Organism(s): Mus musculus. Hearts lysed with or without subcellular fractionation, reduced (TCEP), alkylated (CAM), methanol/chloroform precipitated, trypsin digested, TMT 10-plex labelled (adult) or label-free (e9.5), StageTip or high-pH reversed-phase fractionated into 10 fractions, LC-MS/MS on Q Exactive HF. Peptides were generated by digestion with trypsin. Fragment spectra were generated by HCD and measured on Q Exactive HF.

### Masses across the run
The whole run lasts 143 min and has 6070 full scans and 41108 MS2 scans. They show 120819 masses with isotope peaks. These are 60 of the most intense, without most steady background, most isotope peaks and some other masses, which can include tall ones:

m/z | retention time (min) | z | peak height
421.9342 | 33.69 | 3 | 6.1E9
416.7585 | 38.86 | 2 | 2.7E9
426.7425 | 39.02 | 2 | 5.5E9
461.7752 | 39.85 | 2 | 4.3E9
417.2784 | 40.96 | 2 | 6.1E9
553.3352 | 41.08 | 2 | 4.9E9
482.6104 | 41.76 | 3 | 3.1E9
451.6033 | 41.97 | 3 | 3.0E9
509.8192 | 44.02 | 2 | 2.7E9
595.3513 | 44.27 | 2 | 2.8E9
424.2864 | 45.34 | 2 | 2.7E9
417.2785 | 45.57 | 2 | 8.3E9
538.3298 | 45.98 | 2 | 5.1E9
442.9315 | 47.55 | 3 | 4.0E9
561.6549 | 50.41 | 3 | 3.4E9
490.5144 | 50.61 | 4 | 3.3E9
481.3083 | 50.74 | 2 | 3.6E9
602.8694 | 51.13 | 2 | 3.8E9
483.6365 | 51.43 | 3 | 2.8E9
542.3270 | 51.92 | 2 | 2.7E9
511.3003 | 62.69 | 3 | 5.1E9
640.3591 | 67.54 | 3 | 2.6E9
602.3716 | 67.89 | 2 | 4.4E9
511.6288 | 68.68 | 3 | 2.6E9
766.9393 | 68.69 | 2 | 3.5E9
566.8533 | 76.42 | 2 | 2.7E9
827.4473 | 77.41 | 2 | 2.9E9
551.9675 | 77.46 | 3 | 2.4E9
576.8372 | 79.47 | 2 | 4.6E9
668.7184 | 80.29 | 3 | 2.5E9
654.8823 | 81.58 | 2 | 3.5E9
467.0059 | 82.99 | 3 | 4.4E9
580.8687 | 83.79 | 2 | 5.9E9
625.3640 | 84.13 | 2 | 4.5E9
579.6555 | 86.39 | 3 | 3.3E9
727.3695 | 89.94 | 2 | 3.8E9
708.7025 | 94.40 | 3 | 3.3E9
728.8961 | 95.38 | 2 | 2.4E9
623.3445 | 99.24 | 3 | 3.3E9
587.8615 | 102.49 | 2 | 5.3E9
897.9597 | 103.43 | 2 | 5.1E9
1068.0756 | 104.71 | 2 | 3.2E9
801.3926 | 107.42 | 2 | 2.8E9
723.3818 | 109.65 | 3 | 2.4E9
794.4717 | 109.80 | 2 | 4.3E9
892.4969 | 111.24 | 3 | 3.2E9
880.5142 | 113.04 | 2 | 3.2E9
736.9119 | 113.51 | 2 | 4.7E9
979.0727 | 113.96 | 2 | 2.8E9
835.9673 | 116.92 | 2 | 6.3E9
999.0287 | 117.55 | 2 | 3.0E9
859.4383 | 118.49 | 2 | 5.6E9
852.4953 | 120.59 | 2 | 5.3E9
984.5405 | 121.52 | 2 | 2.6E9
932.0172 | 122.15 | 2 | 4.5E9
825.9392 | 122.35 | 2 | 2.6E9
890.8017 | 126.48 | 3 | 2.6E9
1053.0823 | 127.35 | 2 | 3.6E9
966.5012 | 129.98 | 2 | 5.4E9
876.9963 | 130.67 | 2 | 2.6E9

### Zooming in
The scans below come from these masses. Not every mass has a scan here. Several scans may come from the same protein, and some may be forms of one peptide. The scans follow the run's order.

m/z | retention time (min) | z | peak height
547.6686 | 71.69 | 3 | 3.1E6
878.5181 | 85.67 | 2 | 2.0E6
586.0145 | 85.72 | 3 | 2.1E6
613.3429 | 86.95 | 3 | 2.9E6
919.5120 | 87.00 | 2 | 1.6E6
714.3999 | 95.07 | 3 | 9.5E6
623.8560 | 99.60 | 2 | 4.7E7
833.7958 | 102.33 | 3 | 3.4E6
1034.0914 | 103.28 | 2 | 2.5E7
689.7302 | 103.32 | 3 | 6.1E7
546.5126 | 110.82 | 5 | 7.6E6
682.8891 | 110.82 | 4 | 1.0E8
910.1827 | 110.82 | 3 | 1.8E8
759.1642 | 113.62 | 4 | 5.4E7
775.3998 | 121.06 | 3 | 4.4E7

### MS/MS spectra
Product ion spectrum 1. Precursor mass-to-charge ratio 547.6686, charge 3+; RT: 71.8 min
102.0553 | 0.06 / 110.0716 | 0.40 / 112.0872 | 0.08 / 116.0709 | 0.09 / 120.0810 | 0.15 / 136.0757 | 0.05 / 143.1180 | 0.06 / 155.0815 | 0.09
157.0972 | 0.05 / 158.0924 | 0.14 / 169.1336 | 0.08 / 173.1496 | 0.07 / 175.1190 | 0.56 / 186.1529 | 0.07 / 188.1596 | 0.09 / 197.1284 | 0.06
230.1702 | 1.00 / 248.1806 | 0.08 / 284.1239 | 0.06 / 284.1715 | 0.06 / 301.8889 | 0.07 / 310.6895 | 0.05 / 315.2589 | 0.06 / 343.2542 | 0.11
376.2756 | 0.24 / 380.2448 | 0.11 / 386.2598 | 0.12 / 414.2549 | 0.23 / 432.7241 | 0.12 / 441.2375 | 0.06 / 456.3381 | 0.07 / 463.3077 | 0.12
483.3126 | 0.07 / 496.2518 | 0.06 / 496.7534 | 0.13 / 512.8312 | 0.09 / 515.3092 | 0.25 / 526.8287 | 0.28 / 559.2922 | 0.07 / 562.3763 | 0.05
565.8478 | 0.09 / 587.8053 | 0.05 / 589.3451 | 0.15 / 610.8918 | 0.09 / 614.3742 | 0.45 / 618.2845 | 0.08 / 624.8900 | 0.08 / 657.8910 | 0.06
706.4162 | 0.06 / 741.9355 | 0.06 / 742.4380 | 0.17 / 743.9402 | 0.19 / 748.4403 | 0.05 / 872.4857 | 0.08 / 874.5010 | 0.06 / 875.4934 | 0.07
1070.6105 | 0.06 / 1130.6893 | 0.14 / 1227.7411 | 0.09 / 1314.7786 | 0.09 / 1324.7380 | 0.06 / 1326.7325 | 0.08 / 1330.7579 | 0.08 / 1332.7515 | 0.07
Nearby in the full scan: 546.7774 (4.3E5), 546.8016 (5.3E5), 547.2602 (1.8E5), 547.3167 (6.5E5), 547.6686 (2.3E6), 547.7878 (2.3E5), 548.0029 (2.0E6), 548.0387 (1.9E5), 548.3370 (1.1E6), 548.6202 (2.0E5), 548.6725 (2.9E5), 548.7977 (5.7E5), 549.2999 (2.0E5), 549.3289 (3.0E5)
Fragment matches: 175.1190 (y1 +R); 589.3451 (y5); 1130.6893 (y8 +PSK(+229.16)); 565.8478 (y8++); 1227.7411 (y9 +P); 614.3742 (y9++); 1314.7786 (y10 +S); 657.8910 (y10++); 414.2549 (b2 +(+229.16)-PS); 526.8287 (b6++); 624.8900 (b8++ +PV); 158.0924 (y1-NH3); 386.2598 (a2); 483.3126 (a3); 112.0872 (imm R-NH3); 120.0810 (imm F); 230.1702 (cleaved tag)
Likeliest peptide: (+229.16)-PSPPSK(+229.16)PVFAR - 0.99
From: Titin (Ttn, A2ASS6)

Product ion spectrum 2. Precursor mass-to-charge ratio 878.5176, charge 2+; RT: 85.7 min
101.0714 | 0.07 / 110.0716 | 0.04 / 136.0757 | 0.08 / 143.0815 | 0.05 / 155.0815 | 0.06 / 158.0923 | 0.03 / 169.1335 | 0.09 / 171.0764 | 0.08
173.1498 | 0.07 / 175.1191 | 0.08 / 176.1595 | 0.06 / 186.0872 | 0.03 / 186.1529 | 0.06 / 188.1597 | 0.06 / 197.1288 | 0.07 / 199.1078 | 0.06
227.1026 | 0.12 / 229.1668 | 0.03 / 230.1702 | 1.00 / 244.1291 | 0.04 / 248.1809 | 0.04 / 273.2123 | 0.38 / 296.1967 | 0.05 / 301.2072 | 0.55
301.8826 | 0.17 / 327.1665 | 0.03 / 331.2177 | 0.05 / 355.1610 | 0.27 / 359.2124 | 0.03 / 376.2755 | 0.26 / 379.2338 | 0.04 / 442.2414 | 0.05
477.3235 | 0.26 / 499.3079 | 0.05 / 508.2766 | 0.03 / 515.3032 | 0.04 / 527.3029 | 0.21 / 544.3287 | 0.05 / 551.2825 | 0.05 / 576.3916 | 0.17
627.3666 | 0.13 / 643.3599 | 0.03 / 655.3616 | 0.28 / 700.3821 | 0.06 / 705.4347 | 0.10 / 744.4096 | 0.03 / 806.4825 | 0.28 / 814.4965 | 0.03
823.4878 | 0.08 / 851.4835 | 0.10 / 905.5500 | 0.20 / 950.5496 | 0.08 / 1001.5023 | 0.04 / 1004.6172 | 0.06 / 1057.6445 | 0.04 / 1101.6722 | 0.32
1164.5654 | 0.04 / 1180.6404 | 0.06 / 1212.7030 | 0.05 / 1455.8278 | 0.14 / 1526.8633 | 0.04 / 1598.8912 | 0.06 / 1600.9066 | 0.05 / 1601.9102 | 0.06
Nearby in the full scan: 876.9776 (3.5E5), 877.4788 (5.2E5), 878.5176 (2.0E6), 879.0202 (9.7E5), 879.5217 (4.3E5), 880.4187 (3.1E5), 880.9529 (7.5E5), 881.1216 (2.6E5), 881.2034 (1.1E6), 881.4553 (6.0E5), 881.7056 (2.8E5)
Fragment matches: 376.2755 (y1 +K(+229.16)); 477.3235 (y2 +T); 576.3916 (y3 +V); 705.4347 (y4 +E); 806.4825 (y5 +T); 905.5500 (y6 +V); 1004.6172 (y7 +V); 1101.6722 (y8 +P); 1455.8278 (y11 +PEQ); 301.2072 (b1 +(+229.16)-A); 527.3029 (b3 +PE); 655.3616 (b4 +Q); 851.4835 (b6 +PV); 950.5496 (b7 +V); 1180.6404 (b9 +TE); 1212.7030 (y9-NH3); 273.2123 (a1); 499.3079 (a3); 627.3666 (a4); 823.4878 (a6); 169.1335 (int(PV-CO)); 197.1288 (int(PV)); 199.1078 (int(PE-CO)); 227.1026 (int(PE)); 296.1967 (int(PVV)); 355.1610 (int(PEQ)); 551.2825 (int(PEQPV)); 101.0714 (imm Q); 230.1702 (cleaved tag)
Likeliest peptide: (+229.16)-APEQPVVTEVTK(+229.16) - 0.99
From: Titin (Ttn, A2ASS6)

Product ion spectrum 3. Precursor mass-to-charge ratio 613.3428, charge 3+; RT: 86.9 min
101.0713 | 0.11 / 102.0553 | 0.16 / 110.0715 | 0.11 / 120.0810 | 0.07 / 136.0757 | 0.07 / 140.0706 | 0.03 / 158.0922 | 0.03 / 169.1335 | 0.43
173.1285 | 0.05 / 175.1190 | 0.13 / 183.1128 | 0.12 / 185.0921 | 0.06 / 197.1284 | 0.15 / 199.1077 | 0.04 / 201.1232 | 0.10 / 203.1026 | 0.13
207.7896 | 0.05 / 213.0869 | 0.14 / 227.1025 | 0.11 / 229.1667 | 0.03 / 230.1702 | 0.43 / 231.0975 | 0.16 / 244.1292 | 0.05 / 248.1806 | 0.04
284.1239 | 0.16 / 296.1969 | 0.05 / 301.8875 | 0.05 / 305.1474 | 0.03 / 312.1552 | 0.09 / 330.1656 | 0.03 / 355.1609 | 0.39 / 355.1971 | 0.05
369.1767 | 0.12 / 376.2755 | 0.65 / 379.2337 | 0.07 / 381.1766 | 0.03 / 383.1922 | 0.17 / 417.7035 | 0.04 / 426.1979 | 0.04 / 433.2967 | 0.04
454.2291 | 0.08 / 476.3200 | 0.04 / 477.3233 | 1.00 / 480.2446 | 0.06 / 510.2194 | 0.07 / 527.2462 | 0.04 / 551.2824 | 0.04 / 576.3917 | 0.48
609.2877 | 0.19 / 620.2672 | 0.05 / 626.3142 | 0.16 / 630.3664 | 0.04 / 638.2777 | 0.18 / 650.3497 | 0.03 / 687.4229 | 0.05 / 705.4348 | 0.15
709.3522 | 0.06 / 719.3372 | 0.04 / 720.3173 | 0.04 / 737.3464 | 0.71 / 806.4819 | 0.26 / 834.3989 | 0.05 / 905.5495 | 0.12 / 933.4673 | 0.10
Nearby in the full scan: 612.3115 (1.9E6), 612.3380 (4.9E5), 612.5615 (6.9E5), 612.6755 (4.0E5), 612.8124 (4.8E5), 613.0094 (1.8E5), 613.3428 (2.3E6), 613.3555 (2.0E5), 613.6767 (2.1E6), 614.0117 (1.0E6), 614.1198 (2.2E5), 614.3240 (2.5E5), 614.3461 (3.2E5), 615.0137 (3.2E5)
Compared with scan 2, the neutral mass is about 81.99 Da heavier. The peaks in common include that scan's y1, y2, y3, y4, y5 and y6. Moved by the same mass: scan 2's b1 to 383.1922 (b4 here), b3 to 609.2877 (b6 here), b4 to 737.3464 (b7 here), b6 to 933.4673 (b9 here).
Fragment matches: 376.2755 (y1 +K(+229.16)); 477.3233 (y2 +T); 576.3917 (y3 +V); 705.4348 (y4 +E); 806.4819 (y5 +T); 905.5495 (y6 +V); 197.1284 (b2 +VP); 312.1552 (b3 +D); 383.1922 (b4 +A); 480.2446 (b5 +P); 609.2877 (b6 +E); 737.3464 (b7 +Q); 834.3989 (b8 +P); 933.4673 (b9 +V); 687.4229 (y4-H2O); 719.3372 (b7-H2O); 720.3173 (b7-NH3); 169.1335 (a2); 355.1971 (a4); 709.3522 (a7); 173.1285 (int(VT-CO)); 183.1128 (int(VT-H2O)); 185.0921 (int(PD-CO)); 199.1077 (int(PE-CO)); 201.1232 (int(VT)); 203.1026 (int(TE-CO)); 213.0869 (int(PD)); 227.1025 (int(PE)); 231.0975 (int(TE)); 284.1239 (int(PDA)); 296.1969 (int(PVV)); 330.1656 (int(VTE)); 355.1609 (int(PEQ)); 381.1766 (int(PDAP)); 426.1979 (int(APEQ)); 454.2291 (int(EQPV)); 510.2194 (int(PDAPE)); 551.2824 (int(PEQPV)); 638.2777 (int(PDAPEQ)); 650.3497 (int(PEQPVV)); 101.0713 (imm Q); 102.0553 (imm E); 230.1702 (cleaved tag)
Likeliest peptide: VPDAPEQPVVTEVTK(+229.16) - 0.98
From: Titin (Ttn, A2ASS6)

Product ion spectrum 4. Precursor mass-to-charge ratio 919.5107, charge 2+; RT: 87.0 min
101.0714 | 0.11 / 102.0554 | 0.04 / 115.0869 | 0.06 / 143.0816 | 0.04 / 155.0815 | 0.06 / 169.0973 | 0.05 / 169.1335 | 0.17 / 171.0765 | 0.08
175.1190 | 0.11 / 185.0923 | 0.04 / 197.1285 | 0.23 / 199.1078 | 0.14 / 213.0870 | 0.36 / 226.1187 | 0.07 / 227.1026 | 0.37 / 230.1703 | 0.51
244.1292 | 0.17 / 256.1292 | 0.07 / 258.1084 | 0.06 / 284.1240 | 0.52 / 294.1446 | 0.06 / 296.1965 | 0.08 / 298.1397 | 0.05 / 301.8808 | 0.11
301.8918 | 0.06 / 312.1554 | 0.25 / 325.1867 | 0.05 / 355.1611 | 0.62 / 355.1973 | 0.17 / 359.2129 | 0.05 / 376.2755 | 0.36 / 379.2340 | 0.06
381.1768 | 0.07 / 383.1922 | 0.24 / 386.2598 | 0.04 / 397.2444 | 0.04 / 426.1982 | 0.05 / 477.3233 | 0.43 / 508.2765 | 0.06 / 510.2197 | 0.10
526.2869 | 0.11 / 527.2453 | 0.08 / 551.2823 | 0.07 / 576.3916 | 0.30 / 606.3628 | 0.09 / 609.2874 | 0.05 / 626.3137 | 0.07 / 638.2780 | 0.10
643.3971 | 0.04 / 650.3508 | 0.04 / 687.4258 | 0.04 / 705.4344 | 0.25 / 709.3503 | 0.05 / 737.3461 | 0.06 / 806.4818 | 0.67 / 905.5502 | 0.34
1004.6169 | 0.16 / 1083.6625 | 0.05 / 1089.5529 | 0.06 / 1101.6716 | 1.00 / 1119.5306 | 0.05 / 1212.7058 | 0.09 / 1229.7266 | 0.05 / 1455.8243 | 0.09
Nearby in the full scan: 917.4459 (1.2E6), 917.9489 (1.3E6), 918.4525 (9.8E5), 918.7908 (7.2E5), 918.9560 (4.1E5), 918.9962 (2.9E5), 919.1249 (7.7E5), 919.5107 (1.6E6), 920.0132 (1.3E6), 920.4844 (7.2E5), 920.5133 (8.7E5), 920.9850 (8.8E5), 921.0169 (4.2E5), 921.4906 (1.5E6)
The same neutral mass as scan 3, at another charge and at about the same time. Recurring here: scan 3's b6, b7, y1, y2, y3, y4, y5 and y6.
Fragment matches: 376.2755 (y1 +K(+229.16)); 477.3233 (y2 +T); 576.3916 (y3 +V); 705.4344 (y4 +E); 806.4818 (y5 +T); 905.5502 (y6 +V); 1004.6169 (y7 +V); 1101.6716 (y8 +P); 1229.7266 (y9 +Q); 1455.8243 (y11 +PE); 197.1285 (b2 +VP); 312.1554 (b3 +D); 383.1922 (b4 +A); 609.2874 (b6 +PE); 737.3461 (b7 +Q); 687.4258 (y4-H2O); 1083.6625 (y8-H2O); 1212.7058 (y9-NH3); 606.3628 (y9-H2O++); 294.1446 (b3-H2O); 169.1335 (a2); 355.1973 (a4); 709.3503 (a7); 169.0973 (int(AP)); 185.0923 (int(PD-CO)); 199.1078 (int(PE-CO)); 213.0870 (int(PD)); 226.1187 (int(QP)); 227.1026 (int(PE)); 258.1084 (int(EQ)); 284.1240 (int(PDA)); 296.1965 (int(PVV)); 298.1397 (int(APE)); 325.1867 (int(QPV)); 355.1611 (int(PEQ)); 381.1768 (int(PDAP)); 397.2444 (int(PVVT)); 426.1982 (int(APEQ)); 510.2197 (int(PDAPE)); 526.2869 (int(PVVTE)); 551.2823 (int(PEQPV)); 638.2780 (int(PDAPEQ)); 650.3508 (int(PEQPVV)); 101.0714 (imm Q); 102.0554 (imm E); 230.1703 (cleaved tag)
Likeliest peptide: VPDAPEQPVVTEVTK(+229.16) - 0.99
From: Titin (Ttn, A2ASS6)

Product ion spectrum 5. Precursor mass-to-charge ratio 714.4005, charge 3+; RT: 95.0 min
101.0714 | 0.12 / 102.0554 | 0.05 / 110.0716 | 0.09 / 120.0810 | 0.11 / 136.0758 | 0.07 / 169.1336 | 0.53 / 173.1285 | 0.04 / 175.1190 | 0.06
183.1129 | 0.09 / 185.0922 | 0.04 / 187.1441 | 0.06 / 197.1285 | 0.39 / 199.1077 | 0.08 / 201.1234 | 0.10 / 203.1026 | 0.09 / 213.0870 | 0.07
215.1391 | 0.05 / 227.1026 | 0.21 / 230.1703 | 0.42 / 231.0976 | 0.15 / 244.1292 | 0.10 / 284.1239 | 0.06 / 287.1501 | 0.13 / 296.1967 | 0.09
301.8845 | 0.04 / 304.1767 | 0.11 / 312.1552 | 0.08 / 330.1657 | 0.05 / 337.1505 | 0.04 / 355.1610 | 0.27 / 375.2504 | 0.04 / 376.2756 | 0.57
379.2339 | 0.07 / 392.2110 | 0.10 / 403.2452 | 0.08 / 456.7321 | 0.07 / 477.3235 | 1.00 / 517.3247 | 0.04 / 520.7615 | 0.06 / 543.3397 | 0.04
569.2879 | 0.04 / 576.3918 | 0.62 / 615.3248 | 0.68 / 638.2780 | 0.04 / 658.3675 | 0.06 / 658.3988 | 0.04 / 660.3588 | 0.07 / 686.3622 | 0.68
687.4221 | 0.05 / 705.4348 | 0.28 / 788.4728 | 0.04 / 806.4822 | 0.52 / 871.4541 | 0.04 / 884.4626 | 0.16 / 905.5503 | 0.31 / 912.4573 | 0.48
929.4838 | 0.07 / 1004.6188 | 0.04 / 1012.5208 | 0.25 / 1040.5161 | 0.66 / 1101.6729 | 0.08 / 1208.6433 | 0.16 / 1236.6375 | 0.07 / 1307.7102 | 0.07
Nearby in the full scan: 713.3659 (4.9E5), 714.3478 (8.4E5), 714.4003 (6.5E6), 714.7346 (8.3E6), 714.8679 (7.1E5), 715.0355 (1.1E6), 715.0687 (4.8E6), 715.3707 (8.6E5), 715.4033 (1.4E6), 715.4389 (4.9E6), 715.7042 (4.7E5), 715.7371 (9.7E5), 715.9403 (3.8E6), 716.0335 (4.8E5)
Compared with scan 4, the neutral mass is about 303.17 Da heavier. Recurring here: that scan's y1, y2, y3, y4, y5, y6, y7 and y8. Moved by the same mass: that scan's b3 to 615.3248 (b5 here), b4 to 686.3622 (b6 here), b6 to 912.4573 (b8 here), b7 to 1040.5161 (b9 here).
Fragment matches: 376.2756 (y1 +K(+229.16)); 477.3235 (y2 +T); 576.3918 (y3 +V); 705.4348 (y4 +E); 806.4822 (y5 +T); 905.5503 (y6 +V); 1004.6188 (y7 +V); 1101.6729 (y8 +P); 304.1767 (b2 +FR); 403.2452 (b3 +V); 615.3248 (b5 +PD); 686.3622 (b6 +A); 392.2110 (b7++ +P); 912.4573 (b8 +E); 456.7321 (b8++); 1040.5161 (b9 +Q); 520.7615 (b9++); 569.2879 (b10++ +P); 1236.6375 (b11 +V); 687.4221 (y4-H2O); 788.4728 (y5-H2O); 287.1501 (b2-NH3); 375.2504 (a3); 658.3675 (a6); 884.4626 (a8); 1012.5208 (a9); 1208.6433 (a11); 169.1336 (int(VP-CO)); 173.1285 (int(VT-CO)); 183.1129 (int(VT-H2O)); 185.0922 (int(PD-CO)); 197.1285 (int(VP)); 199.1077 (int(PE-CO)); 201.1234 (int(VT)); 203.1026 (int(TE-CO)); 213.0870 (int(PD)); 227.1026 (int(PE)); 231.0976 (int(TE)); 284.1239 (int(PDA)); 296.1967 (int(PVV)); 312.1552 (int(VPD)); 330.1657 (int(VTE)); 337.1505 (int(PEQ-H2O)); 355.1610 (int(PEQ)); 638.2780 (int(PDAPEQ)); 101.0714 (imm Q); 102.0554 (imm E); 120.0810 (imm F); 230.1703 (cleaved tag)
Likeliest peptide: FRVPDAPEQPVVTEVTK(+229.16) - 0.99
From: Titin (Ttn, A2ASS6)

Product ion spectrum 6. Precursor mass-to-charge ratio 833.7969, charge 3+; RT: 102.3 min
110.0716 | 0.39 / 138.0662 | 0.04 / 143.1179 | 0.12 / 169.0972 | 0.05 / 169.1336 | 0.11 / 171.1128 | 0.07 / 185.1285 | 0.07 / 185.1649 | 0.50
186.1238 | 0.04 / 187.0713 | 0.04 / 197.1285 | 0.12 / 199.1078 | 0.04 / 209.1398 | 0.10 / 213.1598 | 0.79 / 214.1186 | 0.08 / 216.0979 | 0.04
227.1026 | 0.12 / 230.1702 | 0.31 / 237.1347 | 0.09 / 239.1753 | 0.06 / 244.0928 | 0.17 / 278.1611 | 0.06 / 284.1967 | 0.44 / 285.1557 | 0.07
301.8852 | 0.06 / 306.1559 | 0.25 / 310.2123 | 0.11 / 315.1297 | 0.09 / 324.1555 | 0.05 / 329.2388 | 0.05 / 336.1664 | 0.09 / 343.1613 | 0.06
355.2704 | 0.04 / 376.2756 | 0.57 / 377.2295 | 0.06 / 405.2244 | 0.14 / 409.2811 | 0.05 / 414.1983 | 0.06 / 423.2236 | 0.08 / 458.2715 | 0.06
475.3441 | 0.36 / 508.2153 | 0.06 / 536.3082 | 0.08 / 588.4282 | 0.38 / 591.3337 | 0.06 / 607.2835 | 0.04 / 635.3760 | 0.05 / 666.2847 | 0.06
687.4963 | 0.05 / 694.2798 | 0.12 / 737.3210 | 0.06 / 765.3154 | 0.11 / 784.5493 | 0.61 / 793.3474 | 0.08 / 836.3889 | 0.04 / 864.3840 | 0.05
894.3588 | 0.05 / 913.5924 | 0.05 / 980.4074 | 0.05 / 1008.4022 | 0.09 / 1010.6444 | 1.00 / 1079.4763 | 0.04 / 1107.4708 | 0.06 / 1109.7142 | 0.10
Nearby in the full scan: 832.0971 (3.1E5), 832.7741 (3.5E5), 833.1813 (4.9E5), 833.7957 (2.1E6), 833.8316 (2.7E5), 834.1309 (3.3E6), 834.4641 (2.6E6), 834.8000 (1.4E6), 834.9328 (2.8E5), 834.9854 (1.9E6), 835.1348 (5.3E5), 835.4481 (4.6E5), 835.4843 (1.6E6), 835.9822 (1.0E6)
Fragment matches: 376.2756 (y1 +K(+229.16)); 475.3441 (y2 +V); 588.4282 (y3 +L); 687.4963 (y4 +V); 784.5493 (y5 +P); 913.5924 (y6 +E); 1010.6444 (y7 +P); 1109.7142 (y8 +V); 213.1598 (b2 +VL); 284.1967 (b3 +A); 185.1649 (a2); 143.1179 (int(AV-CO)); 169.0972 (int(PA)); 169.1336 (int(VP-CO)); 171.1128 (int(AV)); 185.1285 (int(LA)); 186.1238 (int(VN-CO)); 187.0713 (int(GE)); 197.1285 (int(VP)); 199.1078 (int(PE-CO)); 209.1398 (int(HV-CO)); 214.1186 (int(VN)); 216.0979 (int(NE-CO)); 227.1026 (int(PE)); 237.1347 (int(HV)); 244.0928 (int(NE)); 285.1557 (int(AVN)); 306.1559 (int(PAH)); 310.2123 (int(PVL)); 315.1297 (int(NEA)); 324.1555 (int(PEP)); 343.1613 (int(VNE)); 405.2244 (int(PAHV)); 409.2811 (int(PVLV)); 414.1983 (int(AVNE)); 423.2236 (int(VPEP)); 536.3082 (int(PEPVL)); 635.3760 (int(PEPVLV)); 110.0716 (imm H); 230.1702 (cleaved tag)
Likeliest peptide: VLAVNEAGESDPAHVPEPVLVK(+229.16) - 0.90
From: Titin (Ttn, A2ASS6)

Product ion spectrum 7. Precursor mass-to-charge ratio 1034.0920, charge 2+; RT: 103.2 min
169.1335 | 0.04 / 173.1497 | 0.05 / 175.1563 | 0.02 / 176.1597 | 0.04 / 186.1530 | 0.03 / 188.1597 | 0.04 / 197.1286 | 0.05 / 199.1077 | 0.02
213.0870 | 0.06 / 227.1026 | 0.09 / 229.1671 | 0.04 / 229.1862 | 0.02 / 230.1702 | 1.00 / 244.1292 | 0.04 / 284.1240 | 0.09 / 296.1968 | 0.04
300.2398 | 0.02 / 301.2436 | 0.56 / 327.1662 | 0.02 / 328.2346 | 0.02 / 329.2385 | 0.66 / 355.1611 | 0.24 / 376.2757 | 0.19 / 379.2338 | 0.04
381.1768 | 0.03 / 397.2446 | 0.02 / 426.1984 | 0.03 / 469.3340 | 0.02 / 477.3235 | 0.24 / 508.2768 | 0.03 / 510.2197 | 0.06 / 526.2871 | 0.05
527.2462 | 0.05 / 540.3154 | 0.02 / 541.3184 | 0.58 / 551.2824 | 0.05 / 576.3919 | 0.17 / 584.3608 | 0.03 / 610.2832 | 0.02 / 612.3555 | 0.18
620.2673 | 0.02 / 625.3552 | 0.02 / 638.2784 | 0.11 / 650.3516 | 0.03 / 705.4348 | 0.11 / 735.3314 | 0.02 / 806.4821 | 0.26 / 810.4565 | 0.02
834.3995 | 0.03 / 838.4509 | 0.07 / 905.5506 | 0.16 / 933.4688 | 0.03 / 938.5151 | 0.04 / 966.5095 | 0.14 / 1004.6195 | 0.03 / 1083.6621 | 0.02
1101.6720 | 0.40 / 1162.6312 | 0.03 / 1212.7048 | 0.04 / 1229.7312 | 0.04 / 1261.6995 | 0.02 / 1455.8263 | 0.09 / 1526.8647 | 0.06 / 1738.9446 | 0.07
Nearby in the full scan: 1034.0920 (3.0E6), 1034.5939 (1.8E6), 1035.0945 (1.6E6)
Relative to scan 4, the neutral mass is about 229.16 Da heavier. Shared peaks include that scan's y3, y4, y5, y6, y7, y8, y9 and y11. Shifted by that mass: that scan's b3 to 541.3184, b4 to 612.3555, b6 to 838.4509, b7 to 966.5095.
Fragment matches: 376.2757 (y1 +K(+229.16)); 477.3235 (y2 +T); 576.3919 (y3 +V); 705.4348 (y4 +E); 806.4821 (y5 +T); 905.5506 (y6 +V); 1004.6195 (y7 +V); 1101.6720 (y8 +P); 1229.7312 (y9 +Q); 1455.8263 (y11 +PE); 1526.8647 (y12 +A); 1738.9446 (y14 +PD); 329.2385 (b1 +(+229.16)-V); 541.3184 (b3 +PD); 612.3555 (b4 +A); 838.4509 (b6 +PE); 966.5095 (b7 +Q); 1162.6312 (b9 +PV); 1261.6995 (b10 +V); 1083.6621 (y8-H2O); 1212.7048 (y9-NH3); 301.2436 (a1); 584.3608 (a4); 810.4565 (a6); 938.5151 (a7); 169.1335 (int(PV-CO)); 197.1286 (int(PV)); 199.1077 (int(PE-CO)); 213.0870 (int(PD)); 227.1026 (int(PE)); 284.1240 (int(PDA)); 296.1968 (int(PVV)); 355.1611 (int(PEQ)); 381.1768 (int(PDAP)); 397.2446 (int(PVVT)); 426.1984 (int(APEQ)); 510.2197 (int(PDAPE)); 526.2871 (int(PVVTE)); 551.2824 (int(PEQPV)); 625.3552 (int(PVVTEV)); 638.2784 (int(PDAPEQ)); 650.3516 (int(PEQPVV)); 230.1702 (cleaved tag)
Likeliest peptide: (+229.16)-VPDAPEQPVVTEVTK(+229.16) - 0.99
From: Titin (Ttn, A2ASS6)

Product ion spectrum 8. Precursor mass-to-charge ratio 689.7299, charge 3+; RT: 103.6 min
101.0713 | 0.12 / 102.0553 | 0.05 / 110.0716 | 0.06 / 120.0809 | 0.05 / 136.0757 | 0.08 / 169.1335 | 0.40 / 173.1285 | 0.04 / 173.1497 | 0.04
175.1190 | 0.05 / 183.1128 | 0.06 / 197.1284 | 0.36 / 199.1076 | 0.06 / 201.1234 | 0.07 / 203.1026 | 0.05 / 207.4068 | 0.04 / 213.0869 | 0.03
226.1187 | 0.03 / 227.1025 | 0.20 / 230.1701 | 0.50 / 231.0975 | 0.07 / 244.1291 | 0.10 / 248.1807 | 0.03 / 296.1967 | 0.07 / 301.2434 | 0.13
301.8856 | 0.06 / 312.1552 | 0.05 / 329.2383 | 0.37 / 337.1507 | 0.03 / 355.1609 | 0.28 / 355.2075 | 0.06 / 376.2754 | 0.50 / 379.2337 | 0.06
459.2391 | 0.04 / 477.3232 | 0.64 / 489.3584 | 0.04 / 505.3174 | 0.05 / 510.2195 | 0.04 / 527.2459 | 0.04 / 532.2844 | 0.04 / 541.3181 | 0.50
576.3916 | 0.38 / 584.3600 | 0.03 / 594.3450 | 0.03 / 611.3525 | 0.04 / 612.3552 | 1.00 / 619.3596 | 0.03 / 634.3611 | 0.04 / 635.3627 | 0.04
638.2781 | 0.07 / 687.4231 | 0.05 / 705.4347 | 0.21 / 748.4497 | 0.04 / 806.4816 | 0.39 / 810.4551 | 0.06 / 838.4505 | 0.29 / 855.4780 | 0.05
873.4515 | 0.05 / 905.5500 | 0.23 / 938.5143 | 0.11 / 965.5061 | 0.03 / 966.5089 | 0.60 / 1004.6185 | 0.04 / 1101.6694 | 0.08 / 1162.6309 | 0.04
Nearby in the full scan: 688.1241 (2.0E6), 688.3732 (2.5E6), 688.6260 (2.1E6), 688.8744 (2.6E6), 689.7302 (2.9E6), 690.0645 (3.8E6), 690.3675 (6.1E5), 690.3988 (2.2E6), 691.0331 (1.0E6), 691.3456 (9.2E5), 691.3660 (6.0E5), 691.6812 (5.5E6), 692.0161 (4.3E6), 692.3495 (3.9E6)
The same neutral mass as scan 7, in a different charge state and at about the same time. The peaks in common include that scan's y1, y2, y3, y4, y5, y6, y7 and y8.
Fragment matches: 376.2754 (y1 +K(+229.16)); 477.3232 (y2 +T); 576.3916 (y3 +V); 705.4347 (y4 +E); 806.4816 (y5 +T); 905.5500 (y6 +V); 1004.6185 (y7 +V); 1101.6694 (y8 +P); 329.2383 (b1 +(+229.16)-V); 541.3181 (b3 +PD); 612.3552 (b4 +A); 838.4505 (b6 +PE); 966.5089 (b7 +Q); 1162.6309 (b9 +PV); 687.4231 (y4-H2O); 594.3450 (b4-H2O); 301.2434 (a1); 584.3600 (a4); 810.4551 (a6); 938.5143 (a7); 169.1335 (int(PV-CO)); 173.1285 (int(VT-CO)); 183.1128 (int(VT-H2O)); 197.1284 (int(PV)); 199.1076 (int(PE-CO)); 201.1234 (int(VT)); 203.1026 (int(TE-CO)); 213.0869 (int(PD)); 226.1187 (int(QP)); 227.1025 (int(PE)); 231.0975 (int(TE)); 296.1967 (int(PVV)); 337.1507 (int(PEQ-H2O)); 355.1609 (int(PEQ)); 510.2195 (int(PDAPE)); 638.2781 (int(PDAPEQ)); 101.0713 (imm Q); 102.0553 (imm E); 230.1701 (cleaved tag)
Likeliest peptide: (+229.16)-VPDAPEQPVVTEVTK(+229.16) - 0.99
From: Titin (Ttn, A2ASS6)

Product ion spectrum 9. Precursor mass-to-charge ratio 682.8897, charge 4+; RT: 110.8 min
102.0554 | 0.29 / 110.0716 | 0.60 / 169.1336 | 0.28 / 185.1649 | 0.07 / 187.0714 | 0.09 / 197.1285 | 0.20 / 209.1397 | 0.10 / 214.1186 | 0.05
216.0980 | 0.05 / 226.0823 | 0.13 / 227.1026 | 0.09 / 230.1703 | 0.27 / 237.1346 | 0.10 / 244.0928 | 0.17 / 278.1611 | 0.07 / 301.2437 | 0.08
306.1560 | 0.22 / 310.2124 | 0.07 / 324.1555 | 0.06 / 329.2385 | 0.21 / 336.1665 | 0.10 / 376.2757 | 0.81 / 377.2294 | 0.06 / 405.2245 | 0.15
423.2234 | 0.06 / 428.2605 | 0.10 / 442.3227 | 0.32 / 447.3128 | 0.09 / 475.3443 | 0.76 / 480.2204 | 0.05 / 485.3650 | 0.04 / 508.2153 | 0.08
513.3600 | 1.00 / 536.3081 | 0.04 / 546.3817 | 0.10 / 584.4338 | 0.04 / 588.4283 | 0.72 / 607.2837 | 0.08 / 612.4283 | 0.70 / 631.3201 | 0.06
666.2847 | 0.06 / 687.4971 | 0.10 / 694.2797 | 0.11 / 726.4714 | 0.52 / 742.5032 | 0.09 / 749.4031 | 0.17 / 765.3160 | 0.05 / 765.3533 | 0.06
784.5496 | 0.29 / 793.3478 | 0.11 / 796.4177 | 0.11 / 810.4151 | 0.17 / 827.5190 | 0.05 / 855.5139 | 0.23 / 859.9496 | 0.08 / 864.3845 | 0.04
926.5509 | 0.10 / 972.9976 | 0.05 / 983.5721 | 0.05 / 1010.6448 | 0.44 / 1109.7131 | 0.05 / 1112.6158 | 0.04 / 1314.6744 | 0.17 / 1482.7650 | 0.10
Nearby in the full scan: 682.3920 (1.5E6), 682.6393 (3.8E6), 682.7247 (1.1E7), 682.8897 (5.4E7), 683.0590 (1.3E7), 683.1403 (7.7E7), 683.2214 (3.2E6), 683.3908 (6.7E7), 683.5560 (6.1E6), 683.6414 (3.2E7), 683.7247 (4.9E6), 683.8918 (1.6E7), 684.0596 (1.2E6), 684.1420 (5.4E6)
Against scan 6, the neutral mass is about 229.16 Da heavier. Recurring here: scan 6's y1, y2, y3, y4, y5, y7 and y8. Moved by the same mass: that scan's b2 to 442.3227, b3 to 513.3600.
Fragment matches: 376.2757 (y1 +K(+229.16)); 475.3443 (y2 +V); 588.4283 (y3 +L); 687.4971 (y4 +V); 784.5496 (y5 +P); 1010.6448 (y7 +PE); 1109.7131 (y8 +V); 329.2385 (b1 +(+229.16)-V); 442.3227 (b2 +L); 513.3600 (b3 +A); 612.4283 (b4 +V); 726.4714 (b5 +N); 855.5139 (b6 +E); 926.5509 (b7 +A); 983.5721 (b8 +G); 1112.6158 (b9 +E); 1314.6744 (b11 +SD); 1482.7650 (b13 +PA); 810.4151 (b14++ +H); 859.9496 (b15++ +V); 972.9976 (b17++ +PE); 301.2437 (a1); 485.3650 (a3); 584.4338 (a4); 827.5190 (a6); 169.1336 (int(VP-CO)); 187.0714 (int(GE)); 197.1285 (int(VP)); 209.1397 (int(HV-CO)); 214.1186 (int(VN)); 216.0980 (int(NE-CO)); 226.0823 (int(NE-H2O)); 227.1026 (int(PE)); 237.1346 (int(HV)); 244.0928 (int(NE)); 306.1560 (int(PAH)); 310.2124 (int(PVL)); 324.1555 (int(PEP)); 405.2245 (int(PAHV)); 423.2234 (int(VPEP)); 536.3081 (int(PEPVL)); 631.3201 (int(PAHVPE)); 102.0554 (imm E); 110.0716 (imm H); 230.1703 (cleaved tag)
Likeliest peptide: (+229.16)-VLAVNEAGESDPAHVPEPVLVK(+229.16) - 0.99
From: Titin (Ttn, A2ASS6)

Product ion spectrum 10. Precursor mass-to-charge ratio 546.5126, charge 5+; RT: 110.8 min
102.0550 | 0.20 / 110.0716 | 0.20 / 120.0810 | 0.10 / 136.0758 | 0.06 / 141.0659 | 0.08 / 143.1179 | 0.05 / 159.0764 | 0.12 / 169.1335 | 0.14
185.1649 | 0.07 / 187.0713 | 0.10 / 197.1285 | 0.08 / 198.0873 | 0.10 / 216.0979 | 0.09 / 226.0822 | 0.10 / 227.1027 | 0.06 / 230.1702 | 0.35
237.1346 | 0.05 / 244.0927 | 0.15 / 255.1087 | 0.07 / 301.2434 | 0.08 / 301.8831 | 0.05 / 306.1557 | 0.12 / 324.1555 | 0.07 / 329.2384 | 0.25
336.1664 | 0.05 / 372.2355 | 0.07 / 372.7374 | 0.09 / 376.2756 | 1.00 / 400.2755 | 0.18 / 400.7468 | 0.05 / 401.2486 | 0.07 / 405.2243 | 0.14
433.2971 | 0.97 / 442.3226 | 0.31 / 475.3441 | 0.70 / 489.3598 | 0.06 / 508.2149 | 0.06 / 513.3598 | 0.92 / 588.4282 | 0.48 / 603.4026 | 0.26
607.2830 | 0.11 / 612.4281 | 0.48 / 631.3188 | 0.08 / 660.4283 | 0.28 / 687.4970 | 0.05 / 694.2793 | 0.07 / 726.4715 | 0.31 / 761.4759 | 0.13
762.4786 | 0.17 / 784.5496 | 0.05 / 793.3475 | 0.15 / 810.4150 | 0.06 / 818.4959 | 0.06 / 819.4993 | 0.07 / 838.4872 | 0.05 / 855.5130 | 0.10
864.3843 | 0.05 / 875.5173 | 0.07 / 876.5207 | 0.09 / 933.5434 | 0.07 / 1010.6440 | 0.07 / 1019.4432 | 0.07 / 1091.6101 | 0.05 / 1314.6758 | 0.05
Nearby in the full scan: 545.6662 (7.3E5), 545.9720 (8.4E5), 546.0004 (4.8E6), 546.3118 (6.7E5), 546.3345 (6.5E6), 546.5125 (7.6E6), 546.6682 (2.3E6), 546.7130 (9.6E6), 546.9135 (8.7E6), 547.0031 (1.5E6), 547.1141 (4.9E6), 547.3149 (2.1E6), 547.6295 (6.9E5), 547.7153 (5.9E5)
Same neutral mass as scan 9, at another charge and at about the same time. Shared peaks include scan 9's b11, b14++, y1, y2, y3, y4, y5 and y7.
Fragment matches: 376.2756 (y1 +K(+229.16)); 475.3441 (y2 +V); 588.4282 (y3 +L); 687.4970 (y4 +V); 784.5496 (y5 +P); 1010.6440 (y7 +PE); 329.2384 (b1 +(+229.16)-V); 442.3226 (b2 +L); 513.3598 (b3 +A); 612.4281 (b4 +V); 726.4715 (b5 +N); 855.5130 (b6 +E); 1314.6758 (b11); 810.4150 (b14++ +PAH); 838.4872 (b6-NH3); 301.2434 (a1); 159.0764 (int(GE-CO)); 169.1335 (int(VP-CO)); 187.0713 (int(GE)); 197.1285 (int(VP)); 216.0979 (int(NE-CO)); 226.0822 (int(NE-H2O)); 227.1027 (int(PE)); 237.1346 (int(HV)); 244.0927 (int(NE)); 306.1557 (int(PAH)); 324.1555 (int(PEP)); 405.2243 (int(PAHV)); 631.3188 (int(PAHVPE)); 102.0550 (imm E); 110.0716 (imm H); 230.1702 (cleaved tag)
Likeliest peptide: (+229.16)-VLAVNEAGESDPAHVPEPVLVK(+229.16) - 0.99
From: Titin (Ttn, A2ASS6)
Another precursor seems to contribute: (+229.16)-VAFITGGGTGLGK(+229.16) (3+, m/z 546.00): 400.2755 (b2); 433.2971 (y2); 603.4026 (y4); 660.4283 (b4); 761.4759 (b5); 818.4959 (b6); 875.5173 (b7)

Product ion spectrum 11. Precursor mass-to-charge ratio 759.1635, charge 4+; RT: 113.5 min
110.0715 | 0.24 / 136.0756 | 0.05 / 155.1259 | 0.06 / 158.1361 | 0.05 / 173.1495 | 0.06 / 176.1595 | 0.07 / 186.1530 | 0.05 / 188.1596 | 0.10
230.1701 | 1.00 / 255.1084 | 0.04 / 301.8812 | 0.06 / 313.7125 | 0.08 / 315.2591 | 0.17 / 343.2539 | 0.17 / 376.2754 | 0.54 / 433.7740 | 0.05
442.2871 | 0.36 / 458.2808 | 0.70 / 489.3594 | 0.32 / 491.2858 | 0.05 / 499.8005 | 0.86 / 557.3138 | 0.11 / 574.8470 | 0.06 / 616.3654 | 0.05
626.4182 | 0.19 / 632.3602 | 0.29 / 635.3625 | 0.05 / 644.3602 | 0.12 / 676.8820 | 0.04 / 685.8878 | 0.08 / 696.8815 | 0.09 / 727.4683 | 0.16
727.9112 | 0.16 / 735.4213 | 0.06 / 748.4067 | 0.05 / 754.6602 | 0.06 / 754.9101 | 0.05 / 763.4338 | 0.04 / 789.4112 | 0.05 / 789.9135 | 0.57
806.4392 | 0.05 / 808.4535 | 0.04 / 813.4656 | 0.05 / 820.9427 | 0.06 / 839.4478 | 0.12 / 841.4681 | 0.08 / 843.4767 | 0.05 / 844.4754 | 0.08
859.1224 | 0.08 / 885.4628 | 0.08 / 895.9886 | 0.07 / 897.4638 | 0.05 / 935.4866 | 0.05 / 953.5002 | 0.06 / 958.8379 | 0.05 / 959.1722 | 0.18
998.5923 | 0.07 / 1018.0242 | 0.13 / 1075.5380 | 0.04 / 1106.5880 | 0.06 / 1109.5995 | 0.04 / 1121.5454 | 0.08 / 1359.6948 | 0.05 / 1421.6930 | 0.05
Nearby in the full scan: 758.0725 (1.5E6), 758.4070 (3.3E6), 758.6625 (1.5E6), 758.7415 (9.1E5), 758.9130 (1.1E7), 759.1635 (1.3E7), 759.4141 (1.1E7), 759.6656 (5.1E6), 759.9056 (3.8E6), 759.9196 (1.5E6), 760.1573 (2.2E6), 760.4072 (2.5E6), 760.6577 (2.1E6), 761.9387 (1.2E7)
Fragment matches: 376.2754 (y1 +K(+229.16)); 489.3594 (y2 +I); 626.4182 (y3 +H); 313.7125 (y3++); 727.4683 (y4 +T); 442.2871 (y5++ +R); 998.5923 (y6 +D); 499.8005 (y6++); 557.3138 (y7++ +D); 727.9112 (y10++ +VLE); 820.9427 (y12++ +AD); 885.4628 (y13++ +E); 859.1224 (y17+++); 897.4638 (y18+++ +D); 343.2539 (b1 +(+229.16)-I); 458.2808 (b2 +D); 644.3602 (b3 +W); 574.8470 (b5++ +FK(+229.16)); 632.3602 (b6++ +D); 696.8815 (b7++ +E); 789.9135 (b9++ +AD); 839.4478 (b10++ +V); 895.9886 (b11++ +L); 1018.0242 (b13++ +ED); 1075.5380 (b14++ +D); 433.7740 (y5-NH3++); 491.2858 (y6-NH3++); 315.2591 (a1); 616.3654 (a3); 754.6602 (precursor-NH3++++); 806.4392 (int(DWFK(+229.16))); 110.0715 (imm H); 230.1701 (cleaved tag); 754.9101 (precursor-NH3++++ M+1)
Likeliest peptide: (+229.16)-IDWFK(+229.16)DEADVLEDDRTHIK(+229.16) picked at isotope +1 - 0.99
From: Titin (Ttn, A2ASS6)

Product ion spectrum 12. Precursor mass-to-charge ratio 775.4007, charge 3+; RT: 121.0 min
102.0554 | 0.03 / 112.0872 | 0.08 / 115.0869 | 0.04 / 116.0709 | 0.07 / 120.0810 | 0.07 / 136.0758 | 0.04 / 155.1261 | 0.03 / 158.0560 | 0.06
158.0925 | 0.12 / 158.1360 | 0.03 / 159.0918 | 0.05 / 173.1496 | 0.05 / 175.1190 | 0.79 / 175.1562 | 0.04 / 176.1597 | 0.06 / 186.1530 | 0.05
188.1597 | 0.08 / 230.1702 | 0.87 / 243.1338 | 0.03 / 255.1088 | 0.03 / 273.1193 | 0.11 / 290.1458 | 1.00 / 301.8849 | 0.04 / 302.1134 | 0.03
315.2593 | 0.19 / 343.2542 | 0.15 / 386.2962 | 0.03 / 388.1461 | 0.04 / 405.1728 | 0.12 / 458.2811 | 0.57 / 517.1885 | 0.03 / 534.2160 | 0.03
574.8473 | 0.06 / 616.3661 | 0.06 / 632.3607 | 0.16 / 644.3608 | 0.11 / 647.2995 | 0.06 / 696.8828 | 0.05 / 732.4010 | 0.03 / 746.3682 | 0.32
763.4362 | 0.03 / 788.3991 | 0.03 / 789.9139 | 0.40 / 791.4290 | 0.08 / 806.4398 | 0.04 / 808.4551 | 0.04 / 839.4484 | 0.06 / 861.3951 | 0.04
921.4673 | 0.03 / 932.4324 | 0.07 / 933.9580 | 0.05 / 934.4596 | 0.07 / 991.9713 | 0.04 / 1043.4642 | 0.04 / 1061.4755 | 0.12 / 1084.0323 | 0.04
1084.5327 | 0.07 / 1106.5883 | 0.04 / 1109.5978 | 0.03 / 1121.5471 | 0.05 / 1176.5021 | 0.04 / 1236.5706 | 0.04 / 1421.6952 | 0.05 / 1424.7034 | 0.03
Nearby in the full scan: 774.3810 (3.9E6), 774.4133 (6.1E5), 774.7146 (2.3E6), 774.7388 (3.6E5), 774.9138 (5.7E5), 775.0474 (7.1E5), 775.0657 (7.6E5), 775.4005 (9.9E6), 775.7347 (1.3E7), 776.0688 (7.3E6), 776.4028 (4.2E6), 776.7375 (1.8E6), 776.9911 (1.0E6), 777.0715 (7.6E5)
Fragment matches: 175.1190 (y1 +R); 290.1458 (y2 +D); 405.1728 (y3 +D); 534.2160 (y4 +E); 647.2995 (y5 +L); 746.3682 (y6 +V); 861.3951 (y7 +D); 932.4324 (y8 +A); 1061.4755 (y9 +E); 1176.5021 (y10 +D); 933.9580 (y13++ +WFK(+229.16)); 343.2542 (b1 +(+229.16)-I); 458.2811 (b2 +D); 644.3608 (b3 +W); 791.4290 (b4 +F); 574.8473 (b5++ +K(+229.16)); 632.3607 (b6++ +D); 696.8828 (b7++ +E); 732.4010 (b8++ +A); 789.9139 (b9++ +D); 839.4484 (b10++ +V); 158.0925 (y1-NH3); 273.1193 (y2-NH3); 388.1461 (y3-NH3); 517.1885 (y4-NH3); 1043.4642 (y9-H2O); 315.2593 (a1); 616.3661 (a3); 763.4362 (a4); 243.1338 (int(LE)); 302.1134 (int(DW)); 806.4398 (int(DWFK(+229.16))); 102.0554 (imm E); 112.0872 (imm R-NH3); 120.0810 (imm F); 159.0918 (imm W); 230.1702 (cleaved tag); 934.4596 (y13++ M+1)
Likeliest peptide: (+229.16)-IDWFK(+229.16)DEADVLEDDR - 0.99
From: Titin (Ttn, A2ASS6)

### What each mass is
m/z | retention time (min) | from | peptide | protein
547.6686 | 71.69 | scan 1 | (+229.16)-PSPPSK(+229.16)PVFAR | Ttn
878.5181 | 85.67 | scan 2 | (+229.16)-APEQPVVTEVTK(+229.16) | Ttn
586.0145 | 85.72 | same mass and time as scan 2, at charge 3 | (+229.16)-APEQPVVTEVTK(+229.16) | Ttn
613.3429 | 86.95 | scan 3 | VPDAPEQPVVTEVTK(+229.16) | Ttn
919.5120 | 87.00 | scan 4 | VPDAPEQPVVTEVTK(+229.16) | Ttn
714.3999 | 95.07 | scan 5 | FRVPDAPEQPVVTEVTK(+229.16) | Ttn
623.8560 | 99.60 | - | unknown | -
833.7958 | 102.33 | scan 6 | VLAVNEAGESDPAHVPEPVLVK(+229.16) | Ttn
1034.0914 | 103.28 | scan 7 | (+229.16)-VPDAPEQPVVTEVTK(+229.16) | Ttn
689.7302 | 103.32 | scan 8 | (+229.16)-VPDAPEQPVVTEVTK(+229.16) | Ttn
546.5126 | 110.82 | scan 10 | (+229.16)-VLAVNEAGESDPAHVPEPVLVK(+229.16) | Ttn
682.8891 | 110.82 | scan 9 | (+229.16)-VLAVNEAGESDPAHVPEPVLVK(+229.16) | Ttn
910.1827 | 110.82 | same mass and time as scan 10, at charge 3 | (+229.16)-VLAVNEAGESDPAHVPEPVLVK(+229.16) | Ttn
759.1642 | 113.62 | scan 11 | (+229.16)-IDWFK(+229.16)DEADVLEDDRTHIK(+229.16) picked at isotope +1 | Ttn
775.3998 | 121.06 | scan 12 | (+229.16)-IDWFK(+229.16)DEADVLEDDR | Ttn

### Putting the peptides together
- Scans 1, 2, 3, 4, 5, 6, 7, 8, 9, 10, 11 and 12: 7 peptides of Titin (Ttn, A2ASS6). These scans cover residues 18639-18657, 18798-18814, 18886-18896 and 18978-18999 of its 35213 residues.